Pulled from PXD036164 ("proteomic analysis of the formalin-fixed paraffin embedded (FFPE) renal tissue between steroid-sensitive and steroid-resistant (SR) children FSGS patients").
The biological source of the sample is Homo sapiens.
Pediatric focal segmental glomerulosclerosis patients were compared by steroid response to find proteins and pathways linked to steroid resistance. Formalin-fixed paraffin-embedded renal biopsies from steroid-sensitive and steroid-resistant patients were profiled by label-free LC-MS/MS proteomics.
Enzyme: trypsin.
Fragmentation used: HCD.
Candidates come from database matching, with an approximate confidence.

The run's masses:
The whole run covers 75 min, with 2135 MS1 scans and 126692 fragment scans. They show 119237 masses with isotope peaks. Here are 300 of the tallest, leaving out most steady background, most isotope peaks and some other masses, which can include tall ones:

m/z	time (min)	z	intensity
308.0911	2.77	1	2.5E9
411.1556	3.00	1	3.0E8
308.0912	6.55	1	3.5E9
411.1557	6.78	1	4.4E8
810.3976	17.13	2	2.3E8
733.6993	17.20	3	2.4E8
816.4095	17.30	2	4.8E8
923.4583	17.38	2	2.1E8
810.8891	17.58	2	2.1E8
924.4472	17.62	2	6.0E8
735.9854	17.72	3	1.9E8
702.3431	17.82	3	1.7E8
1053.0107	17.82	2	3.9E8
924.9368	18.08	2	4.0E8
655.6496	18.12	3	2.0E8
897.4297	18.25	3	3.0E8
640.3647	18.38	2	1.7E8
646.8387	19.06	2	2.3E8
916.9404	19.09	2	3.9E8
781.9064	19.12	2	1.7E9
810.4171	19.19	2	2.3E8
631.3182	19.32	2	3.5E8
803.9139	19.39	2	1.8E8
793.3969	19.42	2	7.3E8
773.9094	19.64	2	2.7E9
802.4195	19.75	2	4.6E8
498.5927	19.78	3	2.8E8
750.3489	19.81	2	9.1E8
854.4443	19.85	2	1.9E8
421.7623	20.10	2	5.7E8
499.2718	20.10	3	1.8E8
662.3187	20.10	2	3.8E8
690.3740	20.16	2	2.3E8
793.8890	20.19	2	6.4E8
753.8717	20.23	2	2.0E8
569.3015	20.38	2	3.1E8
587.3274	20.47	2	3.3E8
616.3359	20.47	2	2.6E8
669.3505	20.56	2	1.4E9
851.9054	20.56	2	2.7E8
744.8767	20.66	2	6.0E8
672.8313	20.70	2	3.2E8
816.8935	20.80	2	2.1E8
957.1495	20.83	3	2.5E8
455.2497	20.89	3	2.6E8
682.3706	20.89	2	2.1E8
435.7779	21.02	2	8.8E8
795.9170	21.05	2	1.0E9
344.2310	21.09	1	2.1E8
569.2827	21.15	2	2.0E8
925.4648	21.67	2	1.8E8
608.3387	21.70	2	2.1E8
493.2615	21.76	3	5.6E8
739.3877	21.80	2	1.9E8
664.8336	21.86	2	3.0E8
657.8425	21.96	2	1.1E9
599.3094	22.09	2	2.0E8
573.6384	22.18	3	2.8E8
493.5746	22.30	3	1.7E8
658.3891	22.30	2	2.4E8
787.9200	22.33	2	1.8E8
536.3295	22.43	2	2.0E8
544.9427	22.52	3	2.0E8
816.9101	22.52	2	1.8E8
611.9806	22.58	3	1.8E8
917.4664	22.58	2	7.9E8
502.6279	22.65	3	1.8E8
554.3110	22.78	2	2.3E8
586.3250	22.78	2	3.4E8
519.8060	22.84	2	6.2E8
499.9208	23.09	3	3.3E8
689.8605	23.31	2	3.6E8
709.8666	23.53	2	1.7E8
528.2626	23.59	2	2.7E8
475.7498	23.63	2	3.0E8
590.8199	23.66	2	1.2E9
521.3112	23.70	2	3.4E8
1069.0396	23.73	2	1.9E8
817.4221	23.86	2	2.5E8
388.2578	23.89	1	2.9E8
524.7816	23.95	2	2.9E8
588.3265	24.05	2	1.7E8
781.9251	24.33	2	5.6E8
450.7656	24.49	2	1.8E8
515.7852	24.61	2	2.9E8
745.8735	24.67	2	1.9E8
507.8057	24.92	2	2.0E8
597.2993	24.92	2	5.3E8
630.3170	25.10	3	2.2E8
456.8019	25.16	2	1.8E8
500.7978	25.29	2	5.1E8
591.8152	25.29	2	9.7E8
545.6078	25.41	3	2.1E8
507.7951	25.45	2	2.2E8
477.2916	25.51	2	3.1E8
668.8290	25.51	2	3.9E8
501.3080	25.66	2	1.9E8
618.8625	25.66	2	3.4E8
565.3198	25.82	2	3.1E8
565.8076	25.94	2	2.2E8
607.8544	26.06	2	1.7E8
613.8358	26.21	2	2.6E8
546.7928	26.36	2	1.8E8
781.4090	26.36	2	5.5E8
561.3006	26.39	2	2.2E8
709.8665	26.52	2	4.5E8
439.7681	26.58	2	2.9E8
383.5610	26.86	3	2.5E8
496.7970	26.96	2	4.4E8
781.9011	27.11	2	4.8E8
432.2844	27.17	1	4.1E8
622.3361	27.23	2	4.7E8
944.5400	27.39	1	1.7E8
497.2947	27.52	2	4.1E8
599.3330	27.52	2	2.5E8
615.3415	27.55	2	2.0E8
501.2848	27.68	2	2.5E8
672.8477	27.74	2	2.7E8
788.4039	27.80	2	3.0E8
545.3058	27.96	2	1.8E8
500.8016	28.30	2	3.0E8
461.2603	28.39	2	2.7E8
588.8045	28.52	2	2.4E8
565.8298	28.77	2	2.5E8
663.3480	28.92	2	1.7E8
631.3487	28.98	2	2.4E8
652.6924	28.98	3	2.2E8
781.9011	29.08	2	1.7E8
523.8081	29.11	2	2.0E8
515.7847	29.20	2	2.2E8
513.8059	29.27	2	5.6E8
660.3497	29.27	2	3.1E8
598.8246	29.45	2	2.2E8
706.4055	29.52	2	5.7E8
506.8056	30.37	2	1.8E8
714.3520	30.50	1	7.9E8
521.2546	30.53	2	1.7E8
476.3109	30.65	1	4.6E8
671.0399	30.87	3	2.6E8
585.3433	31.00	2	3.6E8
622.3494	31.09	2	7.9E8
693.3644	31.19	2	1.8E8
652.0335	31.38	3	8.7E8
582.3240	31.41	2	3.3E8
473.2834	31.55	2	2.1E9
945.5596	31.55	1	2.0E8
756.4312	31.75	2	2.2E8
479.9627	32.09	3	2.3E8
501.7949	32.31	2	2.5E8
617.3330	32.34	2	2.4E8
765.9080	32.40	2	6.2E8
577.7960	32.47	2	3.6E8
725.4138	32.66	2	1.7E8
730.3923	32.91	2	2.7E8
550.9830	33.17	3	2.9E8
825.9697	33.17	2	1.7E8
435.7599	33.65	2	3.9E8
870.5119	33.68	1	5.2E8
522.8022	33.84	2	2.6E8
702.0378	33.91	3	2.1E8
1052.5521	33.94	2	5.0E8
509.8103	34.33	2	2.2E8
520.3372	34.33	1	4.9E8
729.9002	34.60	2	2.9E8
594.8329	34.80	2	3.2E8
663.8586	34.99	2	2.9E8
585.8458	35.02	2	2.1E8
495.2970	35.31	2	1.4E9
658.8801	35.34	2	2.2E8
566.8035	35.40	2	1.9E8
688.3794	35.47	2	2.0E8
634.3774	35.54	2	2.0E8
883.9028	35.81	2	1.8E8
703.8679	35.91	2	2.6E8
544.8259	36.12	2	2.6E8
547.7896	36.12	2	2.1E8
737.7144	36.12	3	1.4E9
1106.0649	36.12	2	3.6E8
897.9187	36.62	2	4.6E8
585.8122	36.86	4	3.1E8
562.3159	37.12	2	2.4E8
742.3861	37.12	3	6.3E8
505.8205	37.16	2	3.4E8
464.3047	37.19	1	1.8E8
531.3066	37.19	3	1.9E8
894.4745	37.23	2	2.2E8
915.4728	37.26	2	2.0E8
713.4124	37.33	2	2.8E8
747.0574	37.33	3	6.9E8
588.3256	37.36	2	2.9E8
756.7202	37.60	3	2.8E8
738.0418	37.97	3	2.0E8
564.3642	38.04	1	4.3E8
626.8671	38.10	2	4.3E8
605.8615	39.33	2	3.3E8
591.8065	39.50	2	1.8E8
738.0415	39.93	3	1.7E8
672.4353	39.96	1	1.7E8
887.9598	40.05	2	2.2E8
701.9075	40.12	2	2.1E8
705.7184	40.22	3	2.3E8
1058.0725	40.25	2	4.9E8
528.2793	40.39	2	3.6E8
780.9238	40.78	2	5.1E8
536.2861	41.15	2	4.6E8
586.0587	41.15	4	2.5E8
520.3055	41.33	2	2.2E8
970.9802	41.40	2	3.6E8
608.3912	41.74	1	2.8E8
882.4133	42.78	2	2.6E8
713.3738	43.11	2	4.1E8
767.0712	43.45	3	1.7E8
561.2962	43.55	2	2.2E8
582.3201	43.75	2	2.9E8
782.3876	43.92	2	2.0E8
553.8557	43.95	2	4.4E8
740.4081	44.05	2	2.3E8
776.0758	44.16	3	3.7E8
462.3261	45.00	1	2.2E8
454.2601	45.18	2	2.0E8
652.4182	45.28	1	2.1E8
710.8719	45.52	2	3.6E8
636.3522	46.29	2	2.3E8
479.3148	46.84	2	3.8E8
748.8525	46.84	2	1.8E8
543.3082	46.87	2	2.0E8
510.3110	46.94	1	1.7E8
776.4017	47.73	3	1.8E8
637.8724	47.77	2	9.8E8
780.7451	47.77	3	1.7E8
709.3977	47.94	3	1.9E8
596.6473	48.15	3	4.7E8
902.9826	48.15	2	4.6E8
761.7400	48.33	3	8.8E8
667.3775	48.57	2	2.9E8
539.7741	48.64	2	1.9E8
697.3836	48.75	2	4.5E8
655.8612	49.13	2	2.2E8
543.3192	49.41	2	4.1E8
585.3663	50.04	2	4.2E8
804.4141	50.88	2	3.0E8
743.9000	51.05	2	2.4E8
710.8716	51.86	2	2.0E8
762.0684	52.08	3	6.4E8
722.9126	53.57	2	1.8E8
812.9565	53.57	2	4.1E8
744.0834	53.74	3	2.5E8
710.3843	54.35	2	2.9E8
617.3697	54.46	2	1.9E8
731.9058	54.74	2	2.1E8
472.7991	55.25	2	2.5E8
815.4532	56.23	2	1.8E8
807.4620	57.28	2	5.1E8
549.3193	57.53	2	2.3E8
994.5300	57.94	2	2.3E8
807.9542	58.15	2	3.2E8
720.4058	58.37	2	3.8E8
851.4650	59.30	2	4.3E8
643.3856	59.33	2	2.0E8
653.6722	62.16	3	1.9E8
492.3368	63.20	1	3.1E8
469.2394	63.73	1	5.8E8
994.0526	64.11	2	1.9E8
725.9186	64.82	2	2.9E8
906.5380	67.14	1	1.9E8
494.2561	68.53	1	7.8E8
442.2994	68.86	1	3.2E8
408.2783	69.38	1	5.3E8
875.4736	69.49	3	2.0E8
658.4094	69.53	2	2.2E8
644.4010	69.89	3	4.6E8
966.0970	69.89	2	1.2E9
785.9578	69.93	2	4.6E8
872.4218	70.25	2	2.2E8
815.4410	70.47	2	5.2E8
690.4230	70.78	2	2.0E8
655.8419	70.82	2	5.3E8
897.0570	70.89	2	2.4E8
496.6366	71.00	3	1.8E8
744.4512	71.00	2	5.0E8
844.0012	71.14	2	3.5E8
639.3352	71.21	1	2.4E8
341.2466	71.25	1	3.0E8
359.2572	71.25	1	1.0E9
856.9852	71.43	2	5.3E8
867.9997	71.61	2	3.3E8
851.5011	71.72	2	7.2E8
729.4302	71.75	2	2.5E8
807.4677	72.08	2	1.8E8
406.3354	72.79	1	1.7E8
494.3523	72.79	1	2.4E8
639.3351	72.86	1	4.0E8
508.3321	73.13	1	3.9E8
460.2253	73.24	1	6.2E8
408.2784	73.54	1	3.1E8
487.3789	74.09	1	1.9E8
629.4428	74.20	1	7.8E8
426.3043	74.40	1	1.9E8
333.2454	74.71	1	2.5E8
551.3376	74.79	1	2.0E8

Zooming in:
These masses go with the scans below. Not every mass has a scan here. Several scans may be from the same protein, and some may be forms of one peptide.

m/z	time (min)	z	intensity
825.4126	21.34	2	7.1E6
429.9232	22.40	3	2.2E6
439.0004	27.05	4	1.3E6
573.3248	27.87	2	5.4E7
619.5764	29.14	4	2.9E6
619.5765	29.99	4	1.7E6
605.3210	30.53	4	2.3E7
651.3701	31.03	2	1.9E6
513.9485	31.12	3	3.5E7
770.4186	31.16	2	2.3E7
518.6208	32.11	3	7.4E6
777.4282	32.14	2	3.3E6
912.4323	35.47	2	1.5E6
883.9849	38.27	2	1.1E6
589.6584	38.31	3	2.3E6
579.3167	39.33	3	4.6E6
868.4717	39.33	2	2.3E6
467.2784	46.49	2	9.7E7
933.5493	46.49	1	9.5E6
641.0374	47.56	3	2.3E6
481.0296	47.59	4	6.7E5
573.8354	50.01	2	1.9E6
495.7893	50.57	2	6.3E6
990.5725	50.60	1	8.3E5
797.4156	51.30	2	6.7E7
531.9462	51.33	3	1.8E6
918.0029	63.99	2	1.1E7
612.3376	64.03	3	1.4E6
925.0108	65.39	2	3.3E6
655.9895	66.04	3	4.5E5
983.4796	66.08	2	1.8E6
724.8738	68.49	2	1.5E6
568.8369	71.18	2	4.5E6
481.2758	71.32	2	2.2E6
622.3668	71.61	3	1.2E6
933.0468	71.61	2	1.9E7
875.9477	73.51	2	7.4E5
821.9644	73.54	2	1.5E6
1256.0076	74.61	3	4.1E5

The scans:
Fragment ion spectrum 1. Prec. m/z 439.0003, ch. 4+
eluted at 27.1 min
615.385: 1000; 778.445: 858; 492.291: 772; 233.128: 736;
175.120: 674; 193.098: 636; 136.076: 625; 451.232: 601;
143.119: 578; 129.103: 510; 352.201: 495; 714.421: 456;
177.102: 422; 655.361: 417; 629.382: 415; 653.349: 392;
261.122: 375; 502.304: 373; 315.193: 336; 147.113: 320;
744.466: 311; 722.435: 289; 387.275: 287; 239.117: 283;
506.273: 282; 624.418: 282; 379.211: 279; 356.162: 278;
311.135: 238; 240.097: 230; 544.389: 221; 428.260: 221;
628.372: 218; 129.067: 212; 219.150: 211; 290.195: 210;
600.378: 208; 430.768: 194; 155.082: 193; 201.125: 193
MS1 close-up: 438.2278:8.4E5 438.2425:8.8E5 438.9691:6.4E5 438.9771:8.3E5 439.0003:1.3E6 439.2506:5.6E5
Proposed peptides: {"THLPGFVEQAEALK(+14.02)AK": 0.35}
Source protein: Peroxiredoxin-5, mitochondrial (PRDX5, P30044), if the peptide is right
Ion assignments: y1-H2O 129.103; y1 147.113; y2-NH3 201.125; b2 239.117; b3 352.201; y8-NH3²⁺ 428.260; y9-H2O²⁺ 492.291; b5 506.273; y5 544.389; b6 653.349; y7 744.466

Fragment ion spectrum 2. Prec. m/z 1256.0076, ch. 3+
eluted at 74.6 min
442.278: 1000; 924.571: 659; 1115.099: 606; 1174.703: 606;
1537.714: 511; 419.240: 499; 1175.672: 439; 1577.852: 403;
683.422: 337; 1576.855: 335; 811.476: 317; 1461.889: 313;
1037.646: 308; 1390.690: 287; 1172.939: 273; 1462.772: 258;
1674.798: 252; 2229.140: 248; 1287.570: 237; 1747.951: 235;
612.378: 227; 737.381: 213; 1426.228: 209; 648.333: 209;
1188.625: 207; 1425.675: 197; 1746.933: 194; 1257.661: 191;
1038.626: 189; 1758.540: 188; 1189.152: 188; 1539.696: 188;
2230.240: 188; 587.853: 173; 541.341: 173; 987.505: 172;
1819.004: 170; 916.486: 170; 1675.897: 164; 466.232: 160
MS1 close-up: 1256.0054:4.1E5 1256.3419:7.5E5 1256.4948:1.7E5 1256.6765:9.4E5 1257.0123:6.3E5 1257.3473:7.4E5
Proposed peptides: {"LHPAPEATVAATC(+57.02)AFPSVQAAVDSTVHILQAAVPVAR": 0.90}
Source protein: Probable D-lactate dehydrogenase, mitochondrial (LDHD, Q86WU2)
Ion assignments: b4 419.240; y4 442.278; internal-PAPEA 466.232; y5 541.341; y11²⁺ 587.853; y6 612.378; y7 683.422; y8 811.476; b9 916.486; y9 924.571; y10 1037.646; y22²⁺ 1115.099; y11 1174.703; b14 1390.690; y15 1576.855; y15 isotope 1577.852

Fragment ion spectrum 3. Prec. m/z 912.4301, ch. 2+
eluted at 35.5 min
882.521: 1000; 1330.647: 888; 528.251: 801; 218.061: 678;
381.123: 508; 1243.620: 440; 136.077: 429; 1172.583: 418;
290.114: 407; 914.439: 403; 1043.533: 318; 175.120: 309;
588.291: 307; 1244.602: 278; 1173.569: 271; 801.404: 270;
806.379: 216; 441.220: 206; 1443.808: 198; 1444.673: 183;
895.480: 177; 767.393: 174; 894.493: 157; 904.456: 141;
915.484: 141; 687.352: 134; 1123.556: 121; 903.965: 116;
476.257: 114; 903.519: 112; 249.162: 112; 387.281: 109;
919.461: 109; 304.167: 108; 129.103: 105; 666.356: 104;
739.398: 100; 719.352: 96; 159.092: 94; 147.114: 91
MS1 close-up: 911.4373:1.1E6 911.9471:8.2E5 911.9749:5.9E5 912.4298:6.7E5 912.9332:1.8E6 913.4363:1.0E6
Proposed peptides: {"GC(+57.02)YLSAEELNVFHER": 0.99}
Source protein: Guanine deaminase (GDA, Q9Y2T3)
Ion assignments: Imm-Y 136.077; y1 175.120; b2 218.061; y2 304.167; b3 381.123; y3 441.220; y4 588.291; y5 687.352; y6 801.404; y8 1043.533; y9 1172.583; y10 1243.620; y11 1330.647

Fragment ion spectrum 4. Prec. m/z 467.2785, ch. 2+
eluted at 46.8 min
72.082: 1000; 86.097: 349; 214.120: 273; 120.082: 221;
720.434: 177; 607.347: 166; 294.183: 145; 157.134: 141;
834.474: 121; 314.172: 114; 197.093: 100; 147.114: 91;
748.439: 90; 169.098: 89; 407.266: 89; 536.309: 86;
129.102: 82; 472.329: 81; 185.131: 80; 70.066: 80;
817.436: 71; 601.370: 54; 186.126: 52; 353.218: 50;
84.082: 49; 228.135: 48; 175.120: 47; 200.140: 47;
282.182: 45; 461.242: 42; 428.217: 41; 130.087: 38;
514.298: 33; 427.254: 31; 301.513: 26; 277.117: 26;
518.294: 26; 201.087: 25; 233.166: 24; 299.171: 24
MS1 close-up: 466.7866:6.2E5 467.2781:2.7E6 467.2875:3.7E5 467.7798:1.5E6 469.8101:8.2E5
Proposed peptides: {"VNLAELFK": 0.99}
Source protein: Peroxiredoxin-5, mitochondrial (PRDX5, P30044)
Ion assignments: Imm-V 72.082; Imm-K-NH3 84.082; Imm-L/I 86.097; Imm-F 120.082; y1-H2O 129.102; y1-NH3 130.087; y1 147.114; a2 186.126; b2-NH3 197.093; internal-NL-CO 200.140; internal-AE 201.087; b2 214.120; internal-NL 228.135; y2 294.183; internal-NLA 299.171; internal-LAE 314.172; y3 407.266; internal-LAEL 427.254; internal-NLAE 428.217; y4-H2O 518.294; y4 536.309; y5 607.347; y6 720.434; y7 834.474
Further peaks fit a co-eluting peptide: ALFEIALR, charge 2, m/z 466.79; its peaks: y1 175.120; b2 185.131; b4 461.242; y4 472.329; y5 601.370; y6 748.439

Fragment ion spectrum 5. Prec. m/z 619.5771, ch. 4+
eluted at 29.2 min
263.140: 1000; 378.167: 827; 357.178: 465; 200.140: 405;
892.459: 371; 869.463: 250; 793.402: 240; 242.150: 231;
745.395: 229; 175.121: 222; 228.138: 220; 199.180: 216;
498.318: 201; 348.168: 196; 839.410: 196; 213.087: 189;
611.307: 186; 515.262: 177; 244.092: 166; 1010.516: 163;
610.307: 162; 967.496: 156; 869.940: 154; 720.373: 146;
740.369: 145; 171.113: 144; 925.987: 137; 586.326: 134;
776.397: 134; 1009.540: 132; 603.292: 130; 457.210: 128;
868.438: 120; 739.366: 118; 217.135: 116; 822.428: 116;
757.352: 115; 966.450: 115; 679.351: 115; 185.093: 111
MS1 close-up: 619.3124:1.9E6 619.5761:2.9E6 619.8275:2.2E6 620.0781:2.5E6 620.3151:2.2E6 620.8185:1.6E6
Proposed peptides: {"NIDNPALADIYTEHAH(+57.02)QVVVAK": 0.20, "NIDNPALADIYTEH(+57.02)AHQVVVAK": 0.15}
The peaks do not settle the modification site.
Source protein: WD repeat-containing protein 1 (WDR1, O75083), if the peptide is right
Ion assignments under the best match: a2 200.140; b2 228.138; b4 457.210; b7-H2O 720.373; y15²⁺ 869.463; y16²⁺ 925.987

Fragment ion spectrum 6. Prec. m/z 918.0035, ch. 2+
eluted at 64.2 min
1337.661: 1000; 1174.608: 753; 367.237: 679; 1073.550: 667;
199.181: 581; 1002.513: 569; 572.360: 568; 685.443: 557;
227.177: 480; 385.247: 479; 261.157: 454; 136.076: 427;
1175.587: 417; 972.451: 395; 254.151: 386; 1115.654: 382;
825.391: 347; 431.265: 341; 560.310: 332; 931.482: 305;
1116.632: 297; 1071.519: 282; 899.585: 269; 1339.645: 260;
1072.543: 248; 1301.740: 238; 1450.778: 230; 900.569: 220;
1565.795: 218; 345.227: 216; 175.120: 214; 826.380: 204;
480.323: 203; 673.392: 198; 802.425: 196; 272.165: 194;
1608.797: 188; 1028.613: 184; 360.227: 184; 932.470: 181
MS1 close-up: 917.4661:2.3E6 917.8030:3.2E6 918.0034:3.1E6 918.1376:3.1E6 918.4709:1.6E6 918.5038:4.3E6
Proposed peptides: {"LLGTIYTAAEEIEAVGGK": 0.99}
Source protein: Hydroxysteroid dehydrogenase-like protein 2 (HSDL2, Q6YN16)
Ion assignments: Imm-Y 136.076; a2 199.181; b2 227.177; y3 261.157; y4 360.227; b4-H2O 367.237; b4 385.247; y5 431.265; b5-H2O 480.323; y6 560.310; y7 673.392; y8 802.425; y9 931.482; y10 1002.513; y11 1073.550; y12 1174.608; y13 1337.661; y14 1450.778; y16 1608.797

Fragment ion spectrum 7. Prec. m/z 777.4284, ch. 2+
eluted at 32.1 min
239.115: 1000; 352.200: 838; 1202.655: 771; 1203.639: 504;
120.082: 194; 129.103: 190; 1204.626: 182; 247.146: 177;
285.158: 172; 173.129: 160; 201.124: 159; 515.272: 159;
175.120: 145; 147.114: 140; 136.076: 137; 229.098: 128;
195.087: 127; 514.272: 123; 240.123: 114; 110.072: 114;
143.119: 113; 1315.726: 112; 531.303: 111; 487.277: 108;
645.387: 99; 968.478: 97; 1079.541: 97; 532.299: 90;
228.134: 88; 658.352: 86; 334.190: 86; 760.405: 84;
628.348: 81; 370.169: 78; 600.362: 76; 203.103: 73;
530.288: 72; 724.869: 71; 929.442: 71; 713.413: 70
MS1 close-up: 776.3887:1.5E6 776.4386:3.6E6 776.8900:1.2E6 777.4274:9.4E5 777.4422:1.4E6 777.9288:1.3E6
Proposed peptides: {"THLPGFVEQAE(+14.02)ALK": 0.20, "THLPGFVE(+14.02)QAEALK": 0.20}
The peaks do not settle the modification site.
Source protein: Peroxiredoxin-5, mitochondrial (PRDX5, P30044), if the peptide is right
Ion assignments under the best match: Imm-H 110.072; Imm-F 120.082; y1-H2O 129.103; y1 147.114; b2 239.115; internal-FV 247.146; b3-H2O 334.190; b3 352.200; y11 1202.655; y12 1315.726

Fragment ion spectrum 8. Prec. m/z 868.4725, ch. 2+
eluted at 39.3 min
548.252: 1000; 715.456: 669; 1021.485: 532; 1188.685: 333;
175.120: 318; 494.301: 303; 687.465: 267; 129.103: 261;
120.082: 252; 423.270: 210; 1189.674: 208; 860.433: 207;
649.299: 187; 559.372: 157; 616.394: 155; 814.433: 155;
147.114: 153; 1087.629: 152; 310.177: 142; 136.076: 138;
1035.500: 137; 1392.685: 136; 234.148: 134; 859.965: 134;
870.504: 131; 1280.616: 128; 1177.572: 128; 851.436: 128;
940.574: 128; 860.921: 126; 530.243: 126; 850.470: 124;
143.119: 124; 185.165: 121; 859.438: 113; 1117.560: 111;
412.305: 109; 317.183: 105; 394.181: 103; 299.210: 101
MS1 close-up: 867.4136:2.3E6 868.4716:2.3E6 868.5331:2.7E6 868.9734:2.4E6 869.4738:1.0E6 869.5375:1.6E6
Proposed peptides: {"K(+14.02)GVLFGVPGAFTPGC(+57.02)SK": 0.85}
Source protein: Peroxiredoxin-5, mitochondrial (PRDX5, P30044)
Ion assignments: Imm-F 120.082; y1-H2O 129.103; y1 147.114; y2 234.148; b3 299.210; y3 394.181; y5-H2O 530.243; y5 548.252; b5 559.372; b6 616.394; y6 649.299; b7 715.456; prec-NH3²⁺ 859.965; b10 940.574; y10 1021.485; b11 1087.629; y12 1177.572; b12 1188.685

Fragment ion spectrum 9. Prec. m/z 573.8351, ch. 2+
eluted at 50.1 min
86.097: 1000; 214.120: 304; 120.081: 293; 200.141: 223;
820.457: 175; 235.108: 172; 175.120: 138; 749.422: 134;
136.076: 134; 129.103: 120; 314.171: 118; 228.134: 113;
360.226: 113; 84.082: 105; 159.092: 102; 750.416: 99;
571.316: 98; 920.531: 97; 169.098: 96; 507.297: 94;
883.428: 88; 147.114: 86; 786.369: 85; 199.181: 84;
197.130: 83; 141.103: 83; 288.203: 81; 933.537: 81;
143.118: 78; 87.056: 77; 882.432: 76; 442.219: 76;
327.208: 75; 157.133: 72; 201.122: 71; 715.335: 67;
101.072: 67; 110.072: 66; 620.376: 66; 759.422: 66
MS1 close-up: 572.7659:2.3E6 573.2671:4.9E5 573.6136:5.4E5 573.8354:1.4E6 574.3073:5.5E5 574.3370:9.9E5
Against scan 4, this peptide measures about 213.11 Da heavier. Shared peaks include that scan's b2 and y1. Moved by the same mass: that scan's y2 to 507.297 (y4 here), y3 to 620.376 (y5 here), y4 to 749.422 (y6 here), y5 to 820.457 (y7 here), y6 to 933.537 (y8 here).
Proposed peptides: {"VNLAELFK(+27.99)GK": 0.90}
Source protein: Peroxiredoxin-5, mitochondrial (PRDX5, P30044)
Ion assignments: Imm-K-NH3 84.082; Imm-L/I 86.097; Imm-N 87.056; Imm-F 120.081; y1-H2O 129.103; y1 147.114; internal-NL-CO 200.141; b2 214.120; internal-NL 228.134; internal-LAE 314.171; b3 327.208; y3 360.226; y4 507.297; y5 620.376; y6 749.422; y7 820.457; y8 933.537

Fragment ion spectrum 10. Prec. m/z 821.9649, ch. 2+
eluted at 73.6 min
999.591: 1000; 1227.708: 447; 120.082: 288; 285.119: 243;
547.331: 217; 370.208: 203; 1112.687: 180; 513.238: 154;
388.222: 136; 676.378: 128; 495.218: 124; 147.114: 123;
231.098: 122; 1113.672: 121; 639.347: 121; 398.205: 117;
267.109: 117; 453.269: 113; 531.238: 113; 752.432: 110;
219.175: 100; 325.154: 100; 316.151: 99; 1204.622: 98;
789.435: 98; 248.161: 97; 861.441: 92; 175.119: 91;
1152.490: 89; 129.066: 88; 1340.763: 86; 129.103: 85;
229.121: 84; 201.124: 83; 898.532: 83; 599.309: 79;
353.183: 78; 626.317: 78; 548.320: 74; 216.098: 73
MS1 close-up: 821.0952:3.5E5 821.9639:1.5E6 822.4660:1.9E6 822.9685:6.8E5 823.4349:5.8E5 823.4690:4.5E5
Proposed peptides: {"AGSSIDLPLLEWLTK": 0.99}
Source protein: Guanine deaminase (GDA, Q9Y2T3)
Ion assignments: b2 129.066; y1-H2O 129.103; y1 147.114; internal-SI 201.124; b3 216.098; internal-ID 229.121; y2 248.161; b4-H2O 285.119; internal-SID 316.151; b5-H2O 398.205; internal-PLLE 453.269; b6-H2O 513.238; b6 531.238; y4 547.331; y9-NH3²⁺ 548.320; b7-H2O 626.317; y5 676.378; internal-PLLEWL 752.432; y6 789.435; y8 999.591; y9 1112.687; y10 1227.708; y11 1340.763

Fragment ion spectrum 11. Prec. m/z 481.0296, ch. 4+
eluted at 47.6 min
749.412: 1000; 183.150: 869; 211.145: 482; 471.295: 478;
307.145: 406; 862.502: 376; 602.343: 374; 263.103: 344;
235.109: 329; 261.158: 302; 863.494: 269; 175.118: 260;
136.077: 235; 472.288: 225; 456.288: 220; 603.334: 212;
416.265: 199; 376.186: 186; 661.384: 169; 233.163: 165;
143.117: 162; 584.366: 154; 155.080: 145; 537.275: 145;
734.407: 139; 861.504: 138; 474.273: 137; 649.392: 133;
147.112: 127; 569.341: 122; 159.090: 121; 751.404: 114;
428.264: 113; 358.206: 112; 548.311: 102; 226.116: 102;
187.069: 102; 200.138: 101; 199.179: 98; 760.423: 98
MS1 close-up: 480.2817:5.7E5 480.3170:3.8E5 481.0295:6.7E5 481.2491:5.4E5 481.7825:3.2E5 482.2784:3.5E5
Proposed peptides: no confident match

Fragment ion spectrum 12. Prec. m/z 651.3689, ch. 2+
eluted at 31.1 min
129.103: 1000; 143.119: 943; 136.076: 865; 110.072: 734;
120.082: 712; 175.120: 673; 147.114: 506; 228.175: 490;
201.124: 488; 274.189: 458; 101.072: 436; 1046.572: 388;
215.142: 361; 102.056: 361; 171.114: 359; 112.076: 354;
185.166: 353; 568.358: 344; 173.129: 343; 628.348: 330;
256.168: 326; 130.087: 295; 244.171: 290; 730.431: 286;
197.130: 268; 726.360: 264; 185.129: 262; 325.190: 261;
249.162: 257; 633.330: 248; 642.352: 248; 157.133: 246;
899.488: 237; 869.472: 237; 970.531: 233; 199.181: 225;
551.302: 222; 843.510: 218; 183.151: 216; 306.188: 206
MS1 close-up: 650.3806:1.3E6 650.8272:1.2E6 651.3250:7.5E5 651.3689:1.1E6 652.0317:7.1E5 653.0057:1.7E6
Proposed peptides: {"K(+27.99)VFASLPQVER": 0.25}
Source protein: WD repeat-containing protein 1 (WDR1, O75083), if the peptide is right
Ion assignments: Imm-Q 101.072; Imm-E 102.056; Imm-F 120.082; a1 129.103; y1 175.120; a2 228.175; b2 256.168; internal-PQV 325.190; y5 628.348; y8 899.488; y9 1046.572

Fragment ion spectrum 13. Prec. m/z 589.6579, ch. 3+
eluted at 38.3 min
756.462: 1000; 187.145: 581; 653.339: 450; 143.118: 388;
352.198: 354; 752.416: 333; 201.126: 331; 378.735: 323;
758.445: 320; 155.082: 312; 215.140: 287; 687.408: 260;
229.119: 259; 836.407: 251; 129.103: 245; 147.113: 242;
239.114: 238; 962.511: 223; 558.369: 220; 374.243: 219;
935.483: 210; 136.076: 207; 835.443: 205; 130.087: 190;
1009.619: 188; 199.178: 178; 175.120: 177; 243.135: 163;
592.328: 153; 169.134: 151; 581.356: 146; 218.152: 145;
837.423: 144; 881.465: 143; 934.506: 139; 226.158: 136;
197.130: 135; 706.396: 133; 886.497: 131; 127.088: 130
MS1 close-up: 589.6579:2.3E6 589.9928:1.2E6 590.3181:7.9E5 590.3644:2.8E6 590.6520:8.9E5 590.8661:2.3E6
Proposed peptides: {"THLPGFVEQAEALK(+27.99)AK": 0.90}
Source protein: Peroxiredoxin-5, mitochondrial (PRDX5, P30044)
Ion assignments: y1-H2O 129.103; y1-NH3 130.087; y1 147.113; y2-NH3 201.126; y2 218.152; b2 239.114; b3 352.198; y3 374.243; y5 558.369; b6 653.339; y6 687.408; b7 752.416; y7 758.445; b8 881.465; y8 886.497

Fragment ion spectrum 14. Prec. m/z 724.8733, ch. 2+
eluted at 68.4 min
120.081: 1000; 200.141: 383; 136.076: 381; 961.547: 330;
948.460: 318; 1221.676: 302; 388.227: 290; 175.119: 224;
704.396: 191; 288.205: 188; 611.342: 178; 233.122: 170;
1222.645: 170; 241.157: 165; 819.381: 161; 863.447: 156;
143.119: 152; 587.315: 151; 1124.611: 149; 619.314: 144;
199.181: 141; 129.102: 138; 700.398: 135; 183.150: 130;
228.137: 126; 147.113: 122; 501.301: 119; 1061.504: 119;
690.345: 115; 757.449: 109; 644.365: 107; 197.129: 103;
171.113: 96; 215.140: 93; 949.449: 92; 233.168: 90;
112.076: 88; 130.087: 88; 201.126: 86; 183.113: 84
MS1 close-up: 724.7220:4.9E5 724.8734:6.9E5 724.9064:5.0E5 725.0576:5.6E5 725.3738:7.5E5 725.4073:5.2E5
Proposed peptides: {"(+27.99)-IVFLEEASQQEK": 0.85}
Source protein: Guanine deaminase (GDA, Q9Y2T3)
Ion assignments: Imm-F 120.081; y1-H2O 129.102; y1-NH3 130.087; y1 147.113; b2 241.157; b3 388.227; b4 501.301; y5 619.314; y6 690.345; y7 819.381; y9 1061.504

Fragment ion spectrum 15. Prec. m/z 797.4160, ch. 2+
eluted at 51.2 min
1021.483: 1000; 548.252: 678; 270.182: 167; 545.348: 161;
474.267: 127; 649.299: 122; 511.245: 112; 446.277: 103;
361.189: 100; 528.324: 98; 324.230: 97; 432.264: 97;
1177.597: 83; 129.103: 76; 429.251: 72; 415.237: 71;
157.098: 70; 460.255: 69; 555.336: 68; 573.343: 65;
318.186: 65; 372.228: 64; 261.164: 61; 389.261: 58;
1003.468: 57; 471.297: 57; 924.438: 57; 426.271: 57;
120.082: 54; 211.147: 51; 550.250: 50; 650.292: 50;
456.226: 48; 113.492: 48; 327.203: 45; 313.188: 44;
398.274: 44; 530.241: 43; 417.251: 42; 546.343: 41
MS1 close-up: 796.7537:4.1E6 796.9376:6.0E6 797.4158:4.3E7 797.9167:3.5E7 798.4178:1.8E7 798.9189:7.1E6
Relative to scan 8, the neutral mass is about 142.11 Da lighter. Recurring here: that scan's y5, y6 and y10. Moved by the same mass: scan 8's b3 to 157.098 (b2 here), b5 to 417.251 (b4 here), b7 to 573.343 (b6 here).
Proposed peptides: {"GVLFGVPGAFTPGC(+57.02)SK": 0.99}
Source protein: Peroxiredoxin-5, mitochondrial (PRDX5, P30044)
Ion assignments: Imm-F 120.082; a2 129.103; b2 157.098; b3 270.182; b4 417.251; y10²⁺ 511.245; y5-H2O 530.241; a6 545.348; y5 548.252; b6-H2O 555.336; b6 573.343; y6 649.299; y10-H2O 1003.468; y10 1021.483

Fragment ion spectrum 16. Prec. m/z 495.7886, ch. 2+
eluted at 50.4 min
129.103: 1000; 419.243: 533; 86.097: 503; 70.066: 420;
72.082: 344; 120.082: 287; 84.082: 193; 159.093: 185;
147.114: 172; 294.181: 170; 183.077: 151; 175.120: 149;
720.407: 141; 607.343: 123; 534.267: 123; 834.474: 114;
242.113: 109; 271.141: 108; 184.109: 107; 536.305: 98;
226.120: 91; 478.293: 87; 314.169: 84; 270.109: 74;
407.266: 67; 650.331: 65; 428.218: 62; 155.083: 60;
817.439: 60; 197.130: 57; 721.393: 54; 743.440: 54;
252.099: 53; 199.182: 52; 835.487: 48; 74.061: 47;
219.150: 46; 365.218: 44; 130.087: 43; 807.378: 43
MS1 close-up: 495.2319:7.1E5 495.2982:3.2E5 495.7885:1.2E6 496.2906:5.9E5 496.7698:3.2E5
Against scan 4, the neutral mass is about 57.02 Da heavier. Shared peaks include scan 4's y1, y2, y3, y4, y5 and y7. Moved by the same mass: that scan's b2 to 271.141.
Proposed peptides: {"(+57.02)-VNLAELFK": 0.90}
Source protein: Peroxiredoxin-5, mitochondrial (PRDX5, P30044)
Ion assignments: Imm-V 72.082; Imm-K-NH3 84.082; Imm-L/I 86.097; Imm-F 120.082; a1 129.103; y1-NH3 130.087; y1 147.114; b2 271.141; y2 294.181; internal-LAE 314.169; y3 407.266; internal-NLAE 428.218; y4 536.305; y5 607.343; y7-NH3 817.439; y7 834.474

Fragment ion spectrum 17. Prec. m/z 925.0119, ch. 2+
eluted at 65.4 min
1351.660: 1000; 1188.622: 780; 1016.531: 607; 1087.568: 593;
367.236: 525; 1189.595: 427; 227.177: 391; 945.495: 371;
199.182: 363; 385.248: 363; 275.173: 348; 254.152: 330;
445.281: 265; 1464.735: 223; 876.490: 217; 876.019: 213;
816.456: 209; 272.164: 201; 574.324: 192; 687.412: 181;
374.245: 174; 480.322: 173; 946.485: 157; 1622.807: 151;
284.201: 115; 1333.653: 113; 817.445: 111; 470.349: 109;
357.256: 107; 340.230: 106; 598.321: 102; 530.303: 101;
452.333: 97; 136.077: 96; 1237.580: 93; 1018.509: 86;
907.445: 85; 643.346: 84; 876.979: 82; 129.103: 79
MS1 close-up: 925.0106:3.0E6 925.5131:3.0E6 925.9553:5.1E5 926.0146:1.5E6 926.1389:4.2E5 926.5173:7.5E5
Proposed peptides: unassigned

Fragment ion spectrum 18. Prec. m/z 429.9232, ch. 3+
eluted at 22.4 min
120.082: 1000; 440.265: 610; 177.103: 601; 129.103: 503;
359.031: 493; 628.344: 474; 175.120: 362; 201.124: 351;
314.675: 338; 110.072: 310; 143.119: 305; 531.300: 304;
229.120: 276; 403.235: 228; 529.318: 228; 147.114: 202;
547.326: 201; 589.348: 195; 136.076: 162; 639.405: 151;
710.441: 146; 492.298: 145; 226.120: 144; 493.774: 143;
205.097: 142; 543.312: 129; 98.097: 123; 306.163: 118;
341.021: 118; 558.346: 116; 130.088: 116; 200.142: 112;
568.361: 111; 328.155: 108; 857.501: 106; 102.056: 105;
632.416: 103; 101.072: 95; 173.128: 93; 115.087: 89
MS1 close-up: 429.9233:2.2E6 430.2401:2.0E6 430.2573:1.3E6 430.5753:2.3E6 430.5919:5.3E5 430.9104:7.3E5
Proposed peptides: {"K(+14.02)VFASLPQVER": 0.30}
Source protein: WD repeat-containing protein 1 (WDR1, O75083), if the peptide is right
Ion assignments: Imm-Q 101.072; Imm-E 102.056; Imm-F 120.082; y1 175.120; y5-NH3²⁺ 306.163; y5²⁺ 314.675; y3 403.235; b5-H2O 529.318; b5 547.326; y5 628.344

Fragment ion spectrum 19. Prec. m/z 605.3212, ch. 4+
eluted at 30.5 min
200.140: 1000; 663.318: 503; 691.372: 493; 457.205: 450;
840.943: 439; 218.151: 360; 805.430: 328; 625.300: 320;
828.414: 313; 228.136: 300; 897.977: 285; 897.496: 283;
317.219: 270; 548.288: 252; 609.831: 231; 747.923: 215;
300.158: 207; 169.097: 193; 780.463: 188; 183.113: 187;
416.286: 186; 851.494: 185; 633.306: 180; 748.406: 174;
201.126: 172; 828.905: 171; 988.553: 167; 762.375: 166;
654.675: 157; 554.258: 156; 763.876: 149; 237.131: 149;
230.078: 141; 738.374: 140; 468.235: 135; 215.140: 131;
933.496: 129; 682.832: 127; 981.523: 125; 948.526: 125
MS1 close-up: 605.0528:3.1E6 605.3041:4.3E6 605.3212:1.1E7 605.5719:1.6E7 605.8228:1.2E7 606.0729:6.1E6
Proposed peptides: {"NIDNPALADIYTEHAHQVVVAK": 0.99}
Source protein: WD repeat-containing protein 1 (WDR1, O75083)
Ion assignments: internal-PA 169.097; a2 200.140; y2-NH3 201.126; y2 218.151; b2 228.136; internal-DN 230.078; internal-LAD 300.158; y3 317.219; y4 416.286; b4 457.205; b5 554.258; y11²⁺ 609.831; b6 625.300; y18³⁺ 654.675; y12²⁺ 691.372; b7 738.374; y7 780.463; y14²⁺ 805.430; y15²⁺ 840.943; y8 851.494; y16²⁺ 897.496; y18²⁺ 981.523; y9 988.553

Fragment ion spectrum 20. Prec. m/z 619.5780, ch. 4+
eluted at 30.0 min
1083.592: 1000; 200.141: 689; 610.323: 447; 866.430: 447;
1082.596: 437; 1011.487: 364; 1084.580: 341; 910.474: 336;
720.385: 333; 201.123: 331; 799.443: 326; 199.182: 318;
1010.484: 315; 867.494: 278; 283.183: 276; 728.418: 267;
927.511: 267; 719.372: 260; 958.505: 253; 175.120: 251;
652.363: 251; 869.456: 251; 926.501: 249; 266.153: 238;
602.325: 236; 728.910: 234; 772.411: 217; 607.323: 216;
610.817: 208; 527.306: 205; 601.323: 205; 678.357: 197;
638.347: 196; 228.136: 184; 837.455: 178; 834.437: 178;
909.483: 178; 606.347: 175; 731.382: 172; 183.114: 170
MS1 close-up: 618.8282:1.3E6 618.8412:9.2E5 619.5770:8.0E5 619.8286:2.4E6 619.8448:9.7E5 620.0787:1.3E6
Proposed peptides: {"NIDNPALADIYTEHAH(+57.02)QVVVAK": 0.20, "NIDNPALADIYTEH(+57.02)AHQVVVAK": 0.20}
The peaks do not settle the modification site.
Source protein: WD repeat-containing protein 1 (WDR1, O75083), if the peptide is right
Ion assignments under the best match: a2 200.141; y2-NH3 201.123; b2 228.136; y11²⁺ 638.347; y15²⁺ 869.456

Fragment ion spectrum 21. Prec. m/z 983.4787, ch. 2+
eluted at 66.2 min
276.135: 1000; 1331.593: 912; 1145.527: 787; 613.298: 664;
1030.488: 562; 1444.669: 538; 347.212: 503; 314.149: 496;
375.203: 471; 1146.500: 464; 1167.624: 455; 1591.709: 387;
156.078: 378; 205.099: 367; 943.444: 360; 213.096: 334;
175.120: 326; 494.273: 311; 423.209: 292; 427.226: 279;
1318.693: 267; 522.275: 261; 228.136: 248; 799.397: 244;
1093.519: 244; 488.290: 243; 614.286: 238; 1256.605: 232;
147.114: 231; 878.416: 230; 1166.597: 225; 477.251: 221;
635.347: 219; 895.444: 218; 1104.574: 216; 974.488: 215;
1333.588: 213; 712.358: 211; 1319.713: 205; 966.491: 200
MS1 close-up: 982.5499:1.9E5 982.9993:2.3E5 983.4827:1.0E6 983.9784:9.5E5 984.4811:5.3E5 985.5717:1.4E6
Proposed peptides: {"FGAVFLWDSGSSVGEITGH": 0.99}
Source protein: WD repeat-containing protein 1 (WDR1, O75083)
Ion assignments: y1 156.078; b2 205.099; y2 213.096; internal-GAV 228.136; b3 276.135; y3 314.149; b4 375.203; y4 427.226; b5 522.275; y6 613.298; b6 635.347; y7 712.358; y8 799.397; y10 943.444; y11 1030.488; y12 1145.527; y13 1331.593; y14 1444.669; y15 1591.709

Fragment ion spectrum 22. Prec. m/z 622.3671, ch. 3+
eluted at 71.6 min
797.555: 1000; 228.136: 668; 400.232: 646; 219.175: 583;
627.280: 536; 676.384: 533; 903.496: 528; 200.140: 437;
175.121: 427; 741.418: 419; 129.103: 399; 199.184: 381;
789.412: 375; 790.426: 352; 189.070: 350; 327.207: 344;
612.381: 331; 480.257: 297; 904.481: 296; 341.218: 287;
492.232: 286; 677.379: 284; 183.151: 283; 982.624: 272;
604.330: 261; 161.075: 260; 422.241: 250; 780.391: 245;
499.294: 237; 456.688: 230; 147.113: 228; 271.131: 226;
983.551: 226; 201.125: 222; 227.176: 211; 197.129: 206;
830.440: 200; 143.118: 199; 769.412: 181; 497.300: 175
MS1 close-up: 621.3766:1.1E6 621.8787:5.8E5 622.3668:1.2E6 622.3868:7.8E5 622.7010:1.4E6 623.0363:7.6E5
Proposed peptides: {"ILNISPPLNLNPVWFK": 0.90}
Source protein: Hydroxysteroid dehydrogenase-like protein 2 (HSDL2, Q6YN16)
Ion assignments: y1-H2O 129.103; y1 147.113; a2 199.184; b2 227.176; b3 341.218; internal-PPLN 422.241; y3 480.257; y5 676.384; y6 790.426

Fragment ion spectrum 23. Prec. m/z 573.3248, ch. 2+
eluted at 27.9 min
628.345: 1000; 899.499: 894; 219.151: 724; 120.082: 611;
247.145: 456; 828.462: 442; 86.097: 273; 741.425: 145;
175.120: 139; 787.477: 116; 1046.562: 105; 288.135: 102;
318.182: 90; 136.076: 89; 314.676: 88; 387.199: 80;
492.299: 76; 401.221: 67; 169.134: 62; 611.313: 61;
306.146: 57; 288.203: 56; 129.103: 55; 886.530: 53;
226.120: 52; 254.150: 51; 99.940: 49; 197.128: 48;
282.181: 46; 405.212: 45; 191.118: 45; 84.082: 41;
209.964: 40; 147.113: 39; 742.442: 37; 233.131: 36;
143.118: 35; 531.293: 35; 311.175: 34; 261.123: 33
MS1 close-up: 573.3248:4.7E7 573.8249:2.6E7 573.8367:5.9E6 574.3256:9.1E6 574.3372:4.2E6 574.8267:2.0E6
Proposed peptides: {"VFASLPQVER": 0.99}
Source protein: WD repeat-containing protein 1 (WDR1, O75083)
Ion assignments: Imm-L/I 86.097; Imm-F 120.082; y1 175.120; a2 219.151; internal-PQ 226.120; b2 247.145; internal-FAS-H2O 288.135; internal-FAS 306.146; y5²⁺ 314.676; b3 318.182; b4 405.212; y4 531.293; y5-NH3 611.313; y5 628.345; y6 741.425; y7 828.462; y8 899.499; y9 1046.562

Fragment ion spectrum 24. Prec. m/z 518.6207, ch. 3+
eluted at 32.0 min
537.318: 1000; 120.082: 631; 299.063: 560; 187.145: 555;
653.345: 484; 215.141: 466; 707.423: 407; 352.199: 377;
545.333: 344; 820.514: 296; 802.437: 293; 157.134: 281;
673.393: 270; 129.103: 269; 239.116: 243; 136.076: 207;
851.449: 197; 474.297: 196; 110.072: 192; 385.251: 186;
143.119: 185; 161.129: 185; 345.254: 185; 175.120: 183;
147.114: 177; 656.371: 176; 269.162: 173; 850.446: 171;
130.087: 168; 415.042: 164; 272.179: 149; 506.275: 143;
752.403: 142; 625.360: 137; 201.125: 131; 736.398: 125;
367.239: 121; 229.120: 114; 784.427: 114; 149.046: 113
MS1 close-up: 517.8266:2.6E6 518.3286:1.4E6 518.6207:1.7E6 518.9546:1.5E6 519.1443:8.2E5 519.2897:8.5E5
Relative to scan 13, the neutral mass is about 213.11 Da lighter. Shared peaks include that scan's b2, b3, b6 and y1. Shifted by that mass: scan 13's y6 to 474.297 (y4 here), y7 to 545.333 (y5 here), y8 to 673.393 (y6 here).
Proposed peptides: {"THLPGFVEQAE(+14.02)ALK": 0.55, "THLPGFVEQAEALK(+14.02)": 0.10}
The peaks do not settle the modification site.
Source protein: Peroxiredoxin-5, mitochondrial (PRDX5, P30044), if the peptide is right
Ion assignments under the best match: Imm-H 110.072; Imm-F 120.082; y1-H2O 129.103; y1-NH3 130.087; y1 147.114; b2 239.116; b3 352.199; y4 474.297; b5 506.275; y5 545.333; b6 653.345; y6-NH3 656.371; y6 673.393; y7-H2O 784.427; y7 802.437

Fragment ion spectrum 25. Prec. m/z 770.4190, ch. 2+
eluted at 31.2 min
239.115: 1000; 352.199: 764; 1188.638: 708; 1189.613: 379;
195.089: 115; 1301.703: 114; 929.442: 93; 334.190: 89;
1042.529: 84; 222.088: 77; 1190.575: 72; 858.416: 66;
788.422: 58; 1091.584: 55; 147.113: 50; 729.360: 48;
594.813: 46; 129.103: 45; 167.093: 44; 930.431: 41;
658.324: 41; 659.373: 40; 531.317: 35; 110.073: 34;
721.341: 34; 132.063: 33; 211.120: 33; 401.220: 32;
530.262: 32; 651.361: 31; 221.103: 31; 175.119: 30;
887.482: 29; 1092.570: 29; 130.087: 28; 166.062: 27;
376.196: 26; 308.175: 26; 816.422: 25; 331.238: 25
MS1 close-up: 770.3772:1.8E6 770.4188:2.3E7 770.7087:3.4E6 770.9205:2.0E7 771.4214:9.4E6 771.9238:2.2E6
Relative to scan 13, the neutral mass is about 227.13 Da lighter. The peaks in common include that scan's b2, b3 and y1. Shifted by that mass: that scan's y5 to 331.238 (y3 here), y7 to 531.317 (y5 here), y8 to 659.373 (y6 here).
Proposed peptides: {"THLPGFVEQAEALK": 0.99}
Source protein: Peroxiredoxin-5, mitochondrial (PRDX5, P30044)
Ion assignments: Imm-H 110.073; y1-H2O 129.103; y1-NH3 130.087; y1 147.113; a2 211.120; b2-H2O 221.103; b2 239.115; y3 331.238; b3-H2O 334.190; b3 352.199; internal-PGFV 401.220; internal-PGFVE 530.262; y5 531.317; y11²⁺ 594.813; y12²⁺ 651.361; internal-PGFVEQ 658.324; y6 659.373; y7 788.422; y8 887.482; y10 1091.584; y11 1188.638; y12 1301.703

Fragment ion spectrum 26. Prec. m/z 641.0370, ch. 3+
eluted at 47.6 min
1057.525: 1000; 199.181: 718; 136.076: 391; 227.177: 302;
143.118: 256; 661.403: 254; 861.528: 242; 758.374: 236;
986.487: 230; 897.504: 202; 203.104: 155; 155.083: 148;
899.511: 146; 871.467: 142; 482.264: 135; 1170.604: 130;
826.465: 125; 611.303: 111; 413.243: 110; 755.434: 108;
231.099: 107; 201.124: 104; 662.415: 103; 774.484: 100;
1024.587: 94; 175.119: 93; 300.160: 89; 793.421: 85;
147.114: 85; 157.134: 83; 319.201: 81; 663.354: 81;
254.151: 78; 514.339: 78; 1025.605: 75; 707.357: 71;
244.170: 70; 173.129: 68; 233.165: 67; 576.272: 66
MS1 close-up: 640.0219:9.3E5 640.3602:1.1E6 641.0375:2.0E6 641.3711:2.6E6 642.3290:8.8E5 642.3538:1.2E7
Proposed peptides: {"KVDIIADAAYSIFQK(+14.02)PK": 0.85}
Source protein: Hydroxysteroid dehydrogenase-like protein 2 (HSDL2, Q6YN16)
Ion assignments: Imm-Y 136.076; y1 147.114; y2 244.170; internal-DIIA 413.243; y4 514.339; y5 661.403; b7 755.434; y6 774.484; b8 826.465; y7 861.528; b9 897.504; y8 1024.587

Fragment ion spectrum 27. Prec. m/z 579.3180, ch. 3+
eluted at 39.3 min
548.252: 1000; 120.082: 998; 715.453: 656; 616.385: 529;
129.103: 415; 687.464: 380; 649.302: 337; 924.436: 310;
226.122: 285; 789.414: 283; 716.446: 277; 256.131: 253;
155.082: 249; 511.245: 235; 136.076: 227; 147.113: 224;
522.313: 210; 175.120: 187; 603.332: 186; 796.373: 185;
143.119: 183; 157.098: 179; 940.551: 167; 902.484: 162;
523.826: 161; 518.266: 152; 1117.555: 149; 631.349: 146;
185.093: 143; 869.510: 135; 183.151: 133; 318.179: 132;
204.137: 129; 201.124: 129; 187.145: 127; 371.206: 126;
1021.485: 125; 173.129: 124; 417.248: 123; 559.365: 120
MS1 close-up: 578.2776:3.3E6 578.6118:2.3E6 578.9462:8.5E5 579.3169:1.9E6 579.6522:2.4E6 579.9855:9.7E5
Same neutral mass as scan 8, in a different charge state and at about the same time. Shared peaks include scan 8's b5, b6, b7, y1, y5, y6 and y10.
Proposed peptides: {"K(+14.02)GVLFGVPGAFTPGC(+57.02)SK": 0.85}
Source protein: Peroxiredoxin-5, mitochondrial (PRDX5, P30044)
Ion assignments: Imm-F 120.082; y1-H2O 129.103; y1 147.113; internal-PG 155.082; internal-GV 157.098; internal-PGA 226.122; internal-TPG 256.131; y10²⁺ 511.245; y5 548.252; b5 559.365; b6 616.385; y6 649.302; a7 687.464; b7 715.453; y7 796.373; y9 924.436; y10 1021.485

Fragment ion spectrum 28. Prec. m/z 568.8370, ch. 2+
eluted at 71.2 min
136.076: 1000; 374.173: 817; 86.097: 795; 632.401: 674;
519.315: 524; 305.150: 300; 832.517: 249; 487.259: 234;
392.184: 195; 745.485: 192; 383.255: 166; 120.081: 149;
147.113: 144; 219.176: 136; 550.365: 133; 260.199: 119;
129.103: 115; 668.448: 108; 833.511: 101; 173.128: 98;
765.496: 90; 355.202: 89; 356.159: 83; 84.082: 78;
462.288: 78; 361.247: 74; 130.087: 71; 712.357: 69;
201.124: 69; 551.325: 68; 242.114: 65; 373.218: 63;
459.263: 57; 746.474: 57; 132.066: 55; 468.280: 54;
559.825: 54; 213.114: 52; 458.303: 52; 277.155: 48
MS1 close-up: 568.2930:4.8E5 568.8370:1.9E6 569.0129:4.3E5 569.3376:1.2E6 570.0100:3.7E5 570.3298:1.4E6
Proposed peptides: {"(+27.99)-LYSILGTTLK": 0.90}
Source protein: WD repeat-containing protein 1 (WDR1, O75083)
Ion assignments: Imm-K-NH3 84.082; Imm-L/I 86.097; y1-H2O 129.103; y1-NH3 130.087; Imm-Y 136.076; y1 147.113; internal-SI-CO 173.128; internal-SI 201.124; y2 260.199; a2 277.155; b2 305.150; y3 361.247; b3-H2O 374.173; b3 392.184; b4-H2O 487.259; y5 519.315; prec-H2O²⁺ 559.825; y6 632.401; y7 745.485; y8 832.517

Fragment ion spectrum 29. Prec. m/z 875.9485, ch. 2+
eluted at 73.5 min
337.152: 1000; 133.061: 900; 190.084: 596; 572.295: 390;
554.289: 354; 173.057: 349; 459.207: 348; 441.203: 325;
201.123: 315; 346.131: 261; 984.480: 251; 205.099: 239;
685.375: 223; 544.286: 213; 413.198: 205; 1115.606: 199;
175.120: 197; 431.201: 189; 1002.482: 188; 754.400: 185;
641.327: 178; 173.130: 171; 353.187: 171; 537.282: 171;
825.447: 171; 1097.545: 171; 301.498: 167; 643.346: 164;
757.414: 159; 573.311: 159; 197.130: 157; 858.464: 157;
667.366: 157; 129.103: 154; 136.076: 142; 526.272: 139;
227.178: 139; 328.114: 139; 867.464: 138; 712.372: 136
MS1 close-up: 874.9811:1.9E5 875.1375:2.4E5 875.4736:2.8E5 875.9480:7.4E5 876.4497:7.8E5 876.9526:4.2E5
Proposed peptides: {"ETDLLLDDSLVSIFGN": 0.99}
Source protein: Peroxiredoxin-5, mitochondrial (PRDX5, P30044)
Ion assignments: y1 133.061; y2-NH3 173.057; internal-SL-CO 173.130; y2 190.084; internal-SL 201.123; internal-FG 205.099; internal-LL 227.178; b3-H2O 328.114; y3 337.152; b3 346.131; b4-H2O 441.203; b4 459.207; b5-H2O 554.289; b5 572.295; b6-H2O 667.366; b6 685.375; b9 1002.482; b10-H2O 1097.545

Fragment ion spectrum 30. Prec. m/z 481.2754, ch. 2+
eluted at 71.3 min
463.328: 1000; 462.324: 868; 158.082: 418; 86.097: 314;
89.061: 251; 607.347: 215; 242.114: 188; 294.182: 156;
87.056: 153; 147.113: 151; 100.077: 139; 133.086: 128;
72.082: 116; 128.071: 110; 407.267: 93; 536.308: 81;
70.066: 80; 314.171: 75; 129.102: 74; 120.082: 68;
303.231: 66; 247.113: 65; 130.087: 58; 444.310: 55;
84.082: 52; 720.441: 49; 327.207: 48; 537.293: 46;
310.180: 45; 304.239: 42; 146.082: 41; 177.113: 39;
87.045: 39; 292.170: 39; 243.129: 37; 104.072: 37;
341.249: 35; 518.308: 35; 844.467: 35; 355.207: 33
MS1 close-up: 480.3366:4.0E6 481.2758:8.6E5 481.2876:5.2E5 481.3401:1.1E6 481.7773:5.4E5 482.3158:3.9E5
Compared with scan 4, this peptide measures about 27.99 Da heavier. Shared peaks include scan 4's y1, y2, y3, y4 and y5. Shifted by that mass: that scan's b2 to 242.114.
Proposed peptides: {"(+27.99)-VNLAELFK": 0.90}
Source protein: Peroxiredoxin-5, mitochondrial (PRDX5, P30044)
Ion assignments: Imm-V 72.082; Imm-K-NH3 84.082; Imm-L/I 86.097; Imm-N 87.056; a1 100.077; Imm-F 120.082; b1 128.071; y1-H2O 129.102; y1-NH3 130.087; y1 147.113; b2 242.114; y2 294.182; internal-LAE 314.171; a3 327.207; y3 407.267; y4 536.308; y5 607.347

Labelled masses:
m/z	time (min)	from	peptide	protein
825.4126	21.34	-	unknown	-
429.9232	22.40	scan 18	K(+14.02)VFASLPQVER (only a guess)	WDR1, if the peptide is right
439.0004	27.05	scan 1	THLPGFVEQAEALK(+14.02)AK (only a guess)	PRDX5, if the peptide is right
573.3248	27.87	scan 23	VFASLPQVER	WDR1
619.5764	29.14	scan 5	NIDNPALADIYTEHAH(+57.02)QVVVAK (only a guess)	WDR1, if the peptide is right
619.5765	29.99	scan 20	NIDNPALADIYTEHAH(+57.02)QVVVAK (only a guess)	WDR1, if the peptide is right
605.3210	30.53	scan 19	NIDNPALADIYTEHAHQVVVAK	WDR1
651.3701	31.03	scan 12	K(+27.99)VFASLPQVER (only a guess)	WDR1, if the peptide is right
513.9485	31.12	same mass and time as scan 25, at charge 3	THLPGFVEQAEALK	PRDX5
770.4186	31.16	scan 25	THLPGFVEQAEALK	PRDX5
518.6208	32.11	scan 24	THLPGFVEQAE(+14.02)ALK (uncertain)	PRDX5, if the peptide is right
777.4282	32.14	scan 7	THLPGFVEQAE(+14.02)ALK (only a guess)	PRDX5, if the peptide is right
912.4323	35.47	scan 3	GC(+57.02)YLSAEELNVFHER	GDA
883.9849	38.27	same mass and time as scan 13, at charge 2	THLPGFVEQAEALK(+27.99)AK	PRDX5
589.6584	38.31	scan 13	THLPGFVEQAEALK(+27.99)AK	PRDX5
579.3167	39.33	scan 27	K(+14.02)GVLFGVPGAFTPGC(+57.02)SK	PRDX5
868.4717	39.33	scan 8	K(+14.02)GVLFGVPGAFTPGC(+57.02)SK	PRDX5
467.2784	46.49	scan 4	VNLAELFK	PRDX5
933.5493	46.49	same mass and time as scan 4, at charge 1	VNLAELFK	PRDX5
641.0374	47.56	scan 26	KVDIIADAAYSIFQK(+14.02)PK	HSDL2
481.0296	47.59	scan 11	unknown	-
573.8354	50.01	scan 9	VNLAELFK(+27.99)GK	PRDX5
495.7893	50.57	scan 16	(+57.02)-VNLAELFK	PRDX5
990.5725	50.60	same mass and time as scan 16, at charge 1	(+57.02)-VNLAELFK	PRDX5
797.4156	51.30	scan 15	GVLFGVPGAFTPGC(+57.02)SK	PRDX5
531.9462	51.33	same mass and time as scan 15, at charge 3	GVLFGVPGAFTPGC(+57.02)SK	PRDX5
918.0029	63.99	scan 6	LLGTIYTAAEEIEAVGGK	HSDL2
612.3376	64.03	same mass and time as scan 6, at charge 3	LLGTIYTAAEEIEAVGGK	HSDL2
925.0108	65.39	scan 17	unknown	-
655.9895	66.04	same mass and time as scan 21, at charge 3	FGAVFLWDSGSSVGEITGH	WDR1
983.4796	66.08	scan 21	FGAVFLWDSGSSVGEITGH	WDR1
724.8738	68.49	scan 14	(+27.99)-IVFLEEASQQEK	GDA
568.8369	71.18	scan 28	(+27.99)-LYSILGTTLK	WDR1
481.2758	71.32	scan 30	(+27.99)-VNLAELFK	PRDX5
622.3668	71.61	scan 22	ILNISPPLNLNPVWFK	HSDL2
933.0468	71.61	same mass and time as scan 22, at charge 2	ILNISPPLNLNPVWFK	HSDL2
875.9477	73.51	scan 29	ETDLLLDDSLVSIFGN	PRDX5
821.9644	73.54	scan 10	AGSSIDLPLLEWLTK	GDA
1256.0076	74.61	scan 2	LHPAPEATVAATC(+57.02)AFPSVQAAVDSTVHILQAAVPVAR	LDHD

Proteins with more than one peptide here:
- Scans 3, 10 and 14: 3 peptides of Guanine deaminase (GDA, Q9Y2T3). These scans cover residues 42-53, 91-105 and 280-294 of its 454 residues.
- Scans 4, 8, 9, 13, 15, 16, 25, 27, 29 and 30: 7 peptides of Peroxiredoxin-5, mitochondrial (PRDX5, P30044). These scans cover residues 76-118 and 160-175 of its 214 residues. Scans 1, 7 and 24 may belong here too.
- Scans 6, 22 and 26: 3 peptides of Hydroxysteroid dehydrogenase-like protein 2 (HSDL2, Q6YN16). These scans cover residues 50-67, 148-163 and 220-236 of its 418 residues.
- Scans 19, 21, 23 and 28: 4 peptides of WD repeat-containing protein 1 (WDR1, O75083). These scans cover residues 8-17, 44-65, 127-145 and 471-480 of its 606 residues. Scans 5, 12, 18 and 20 may belong here too.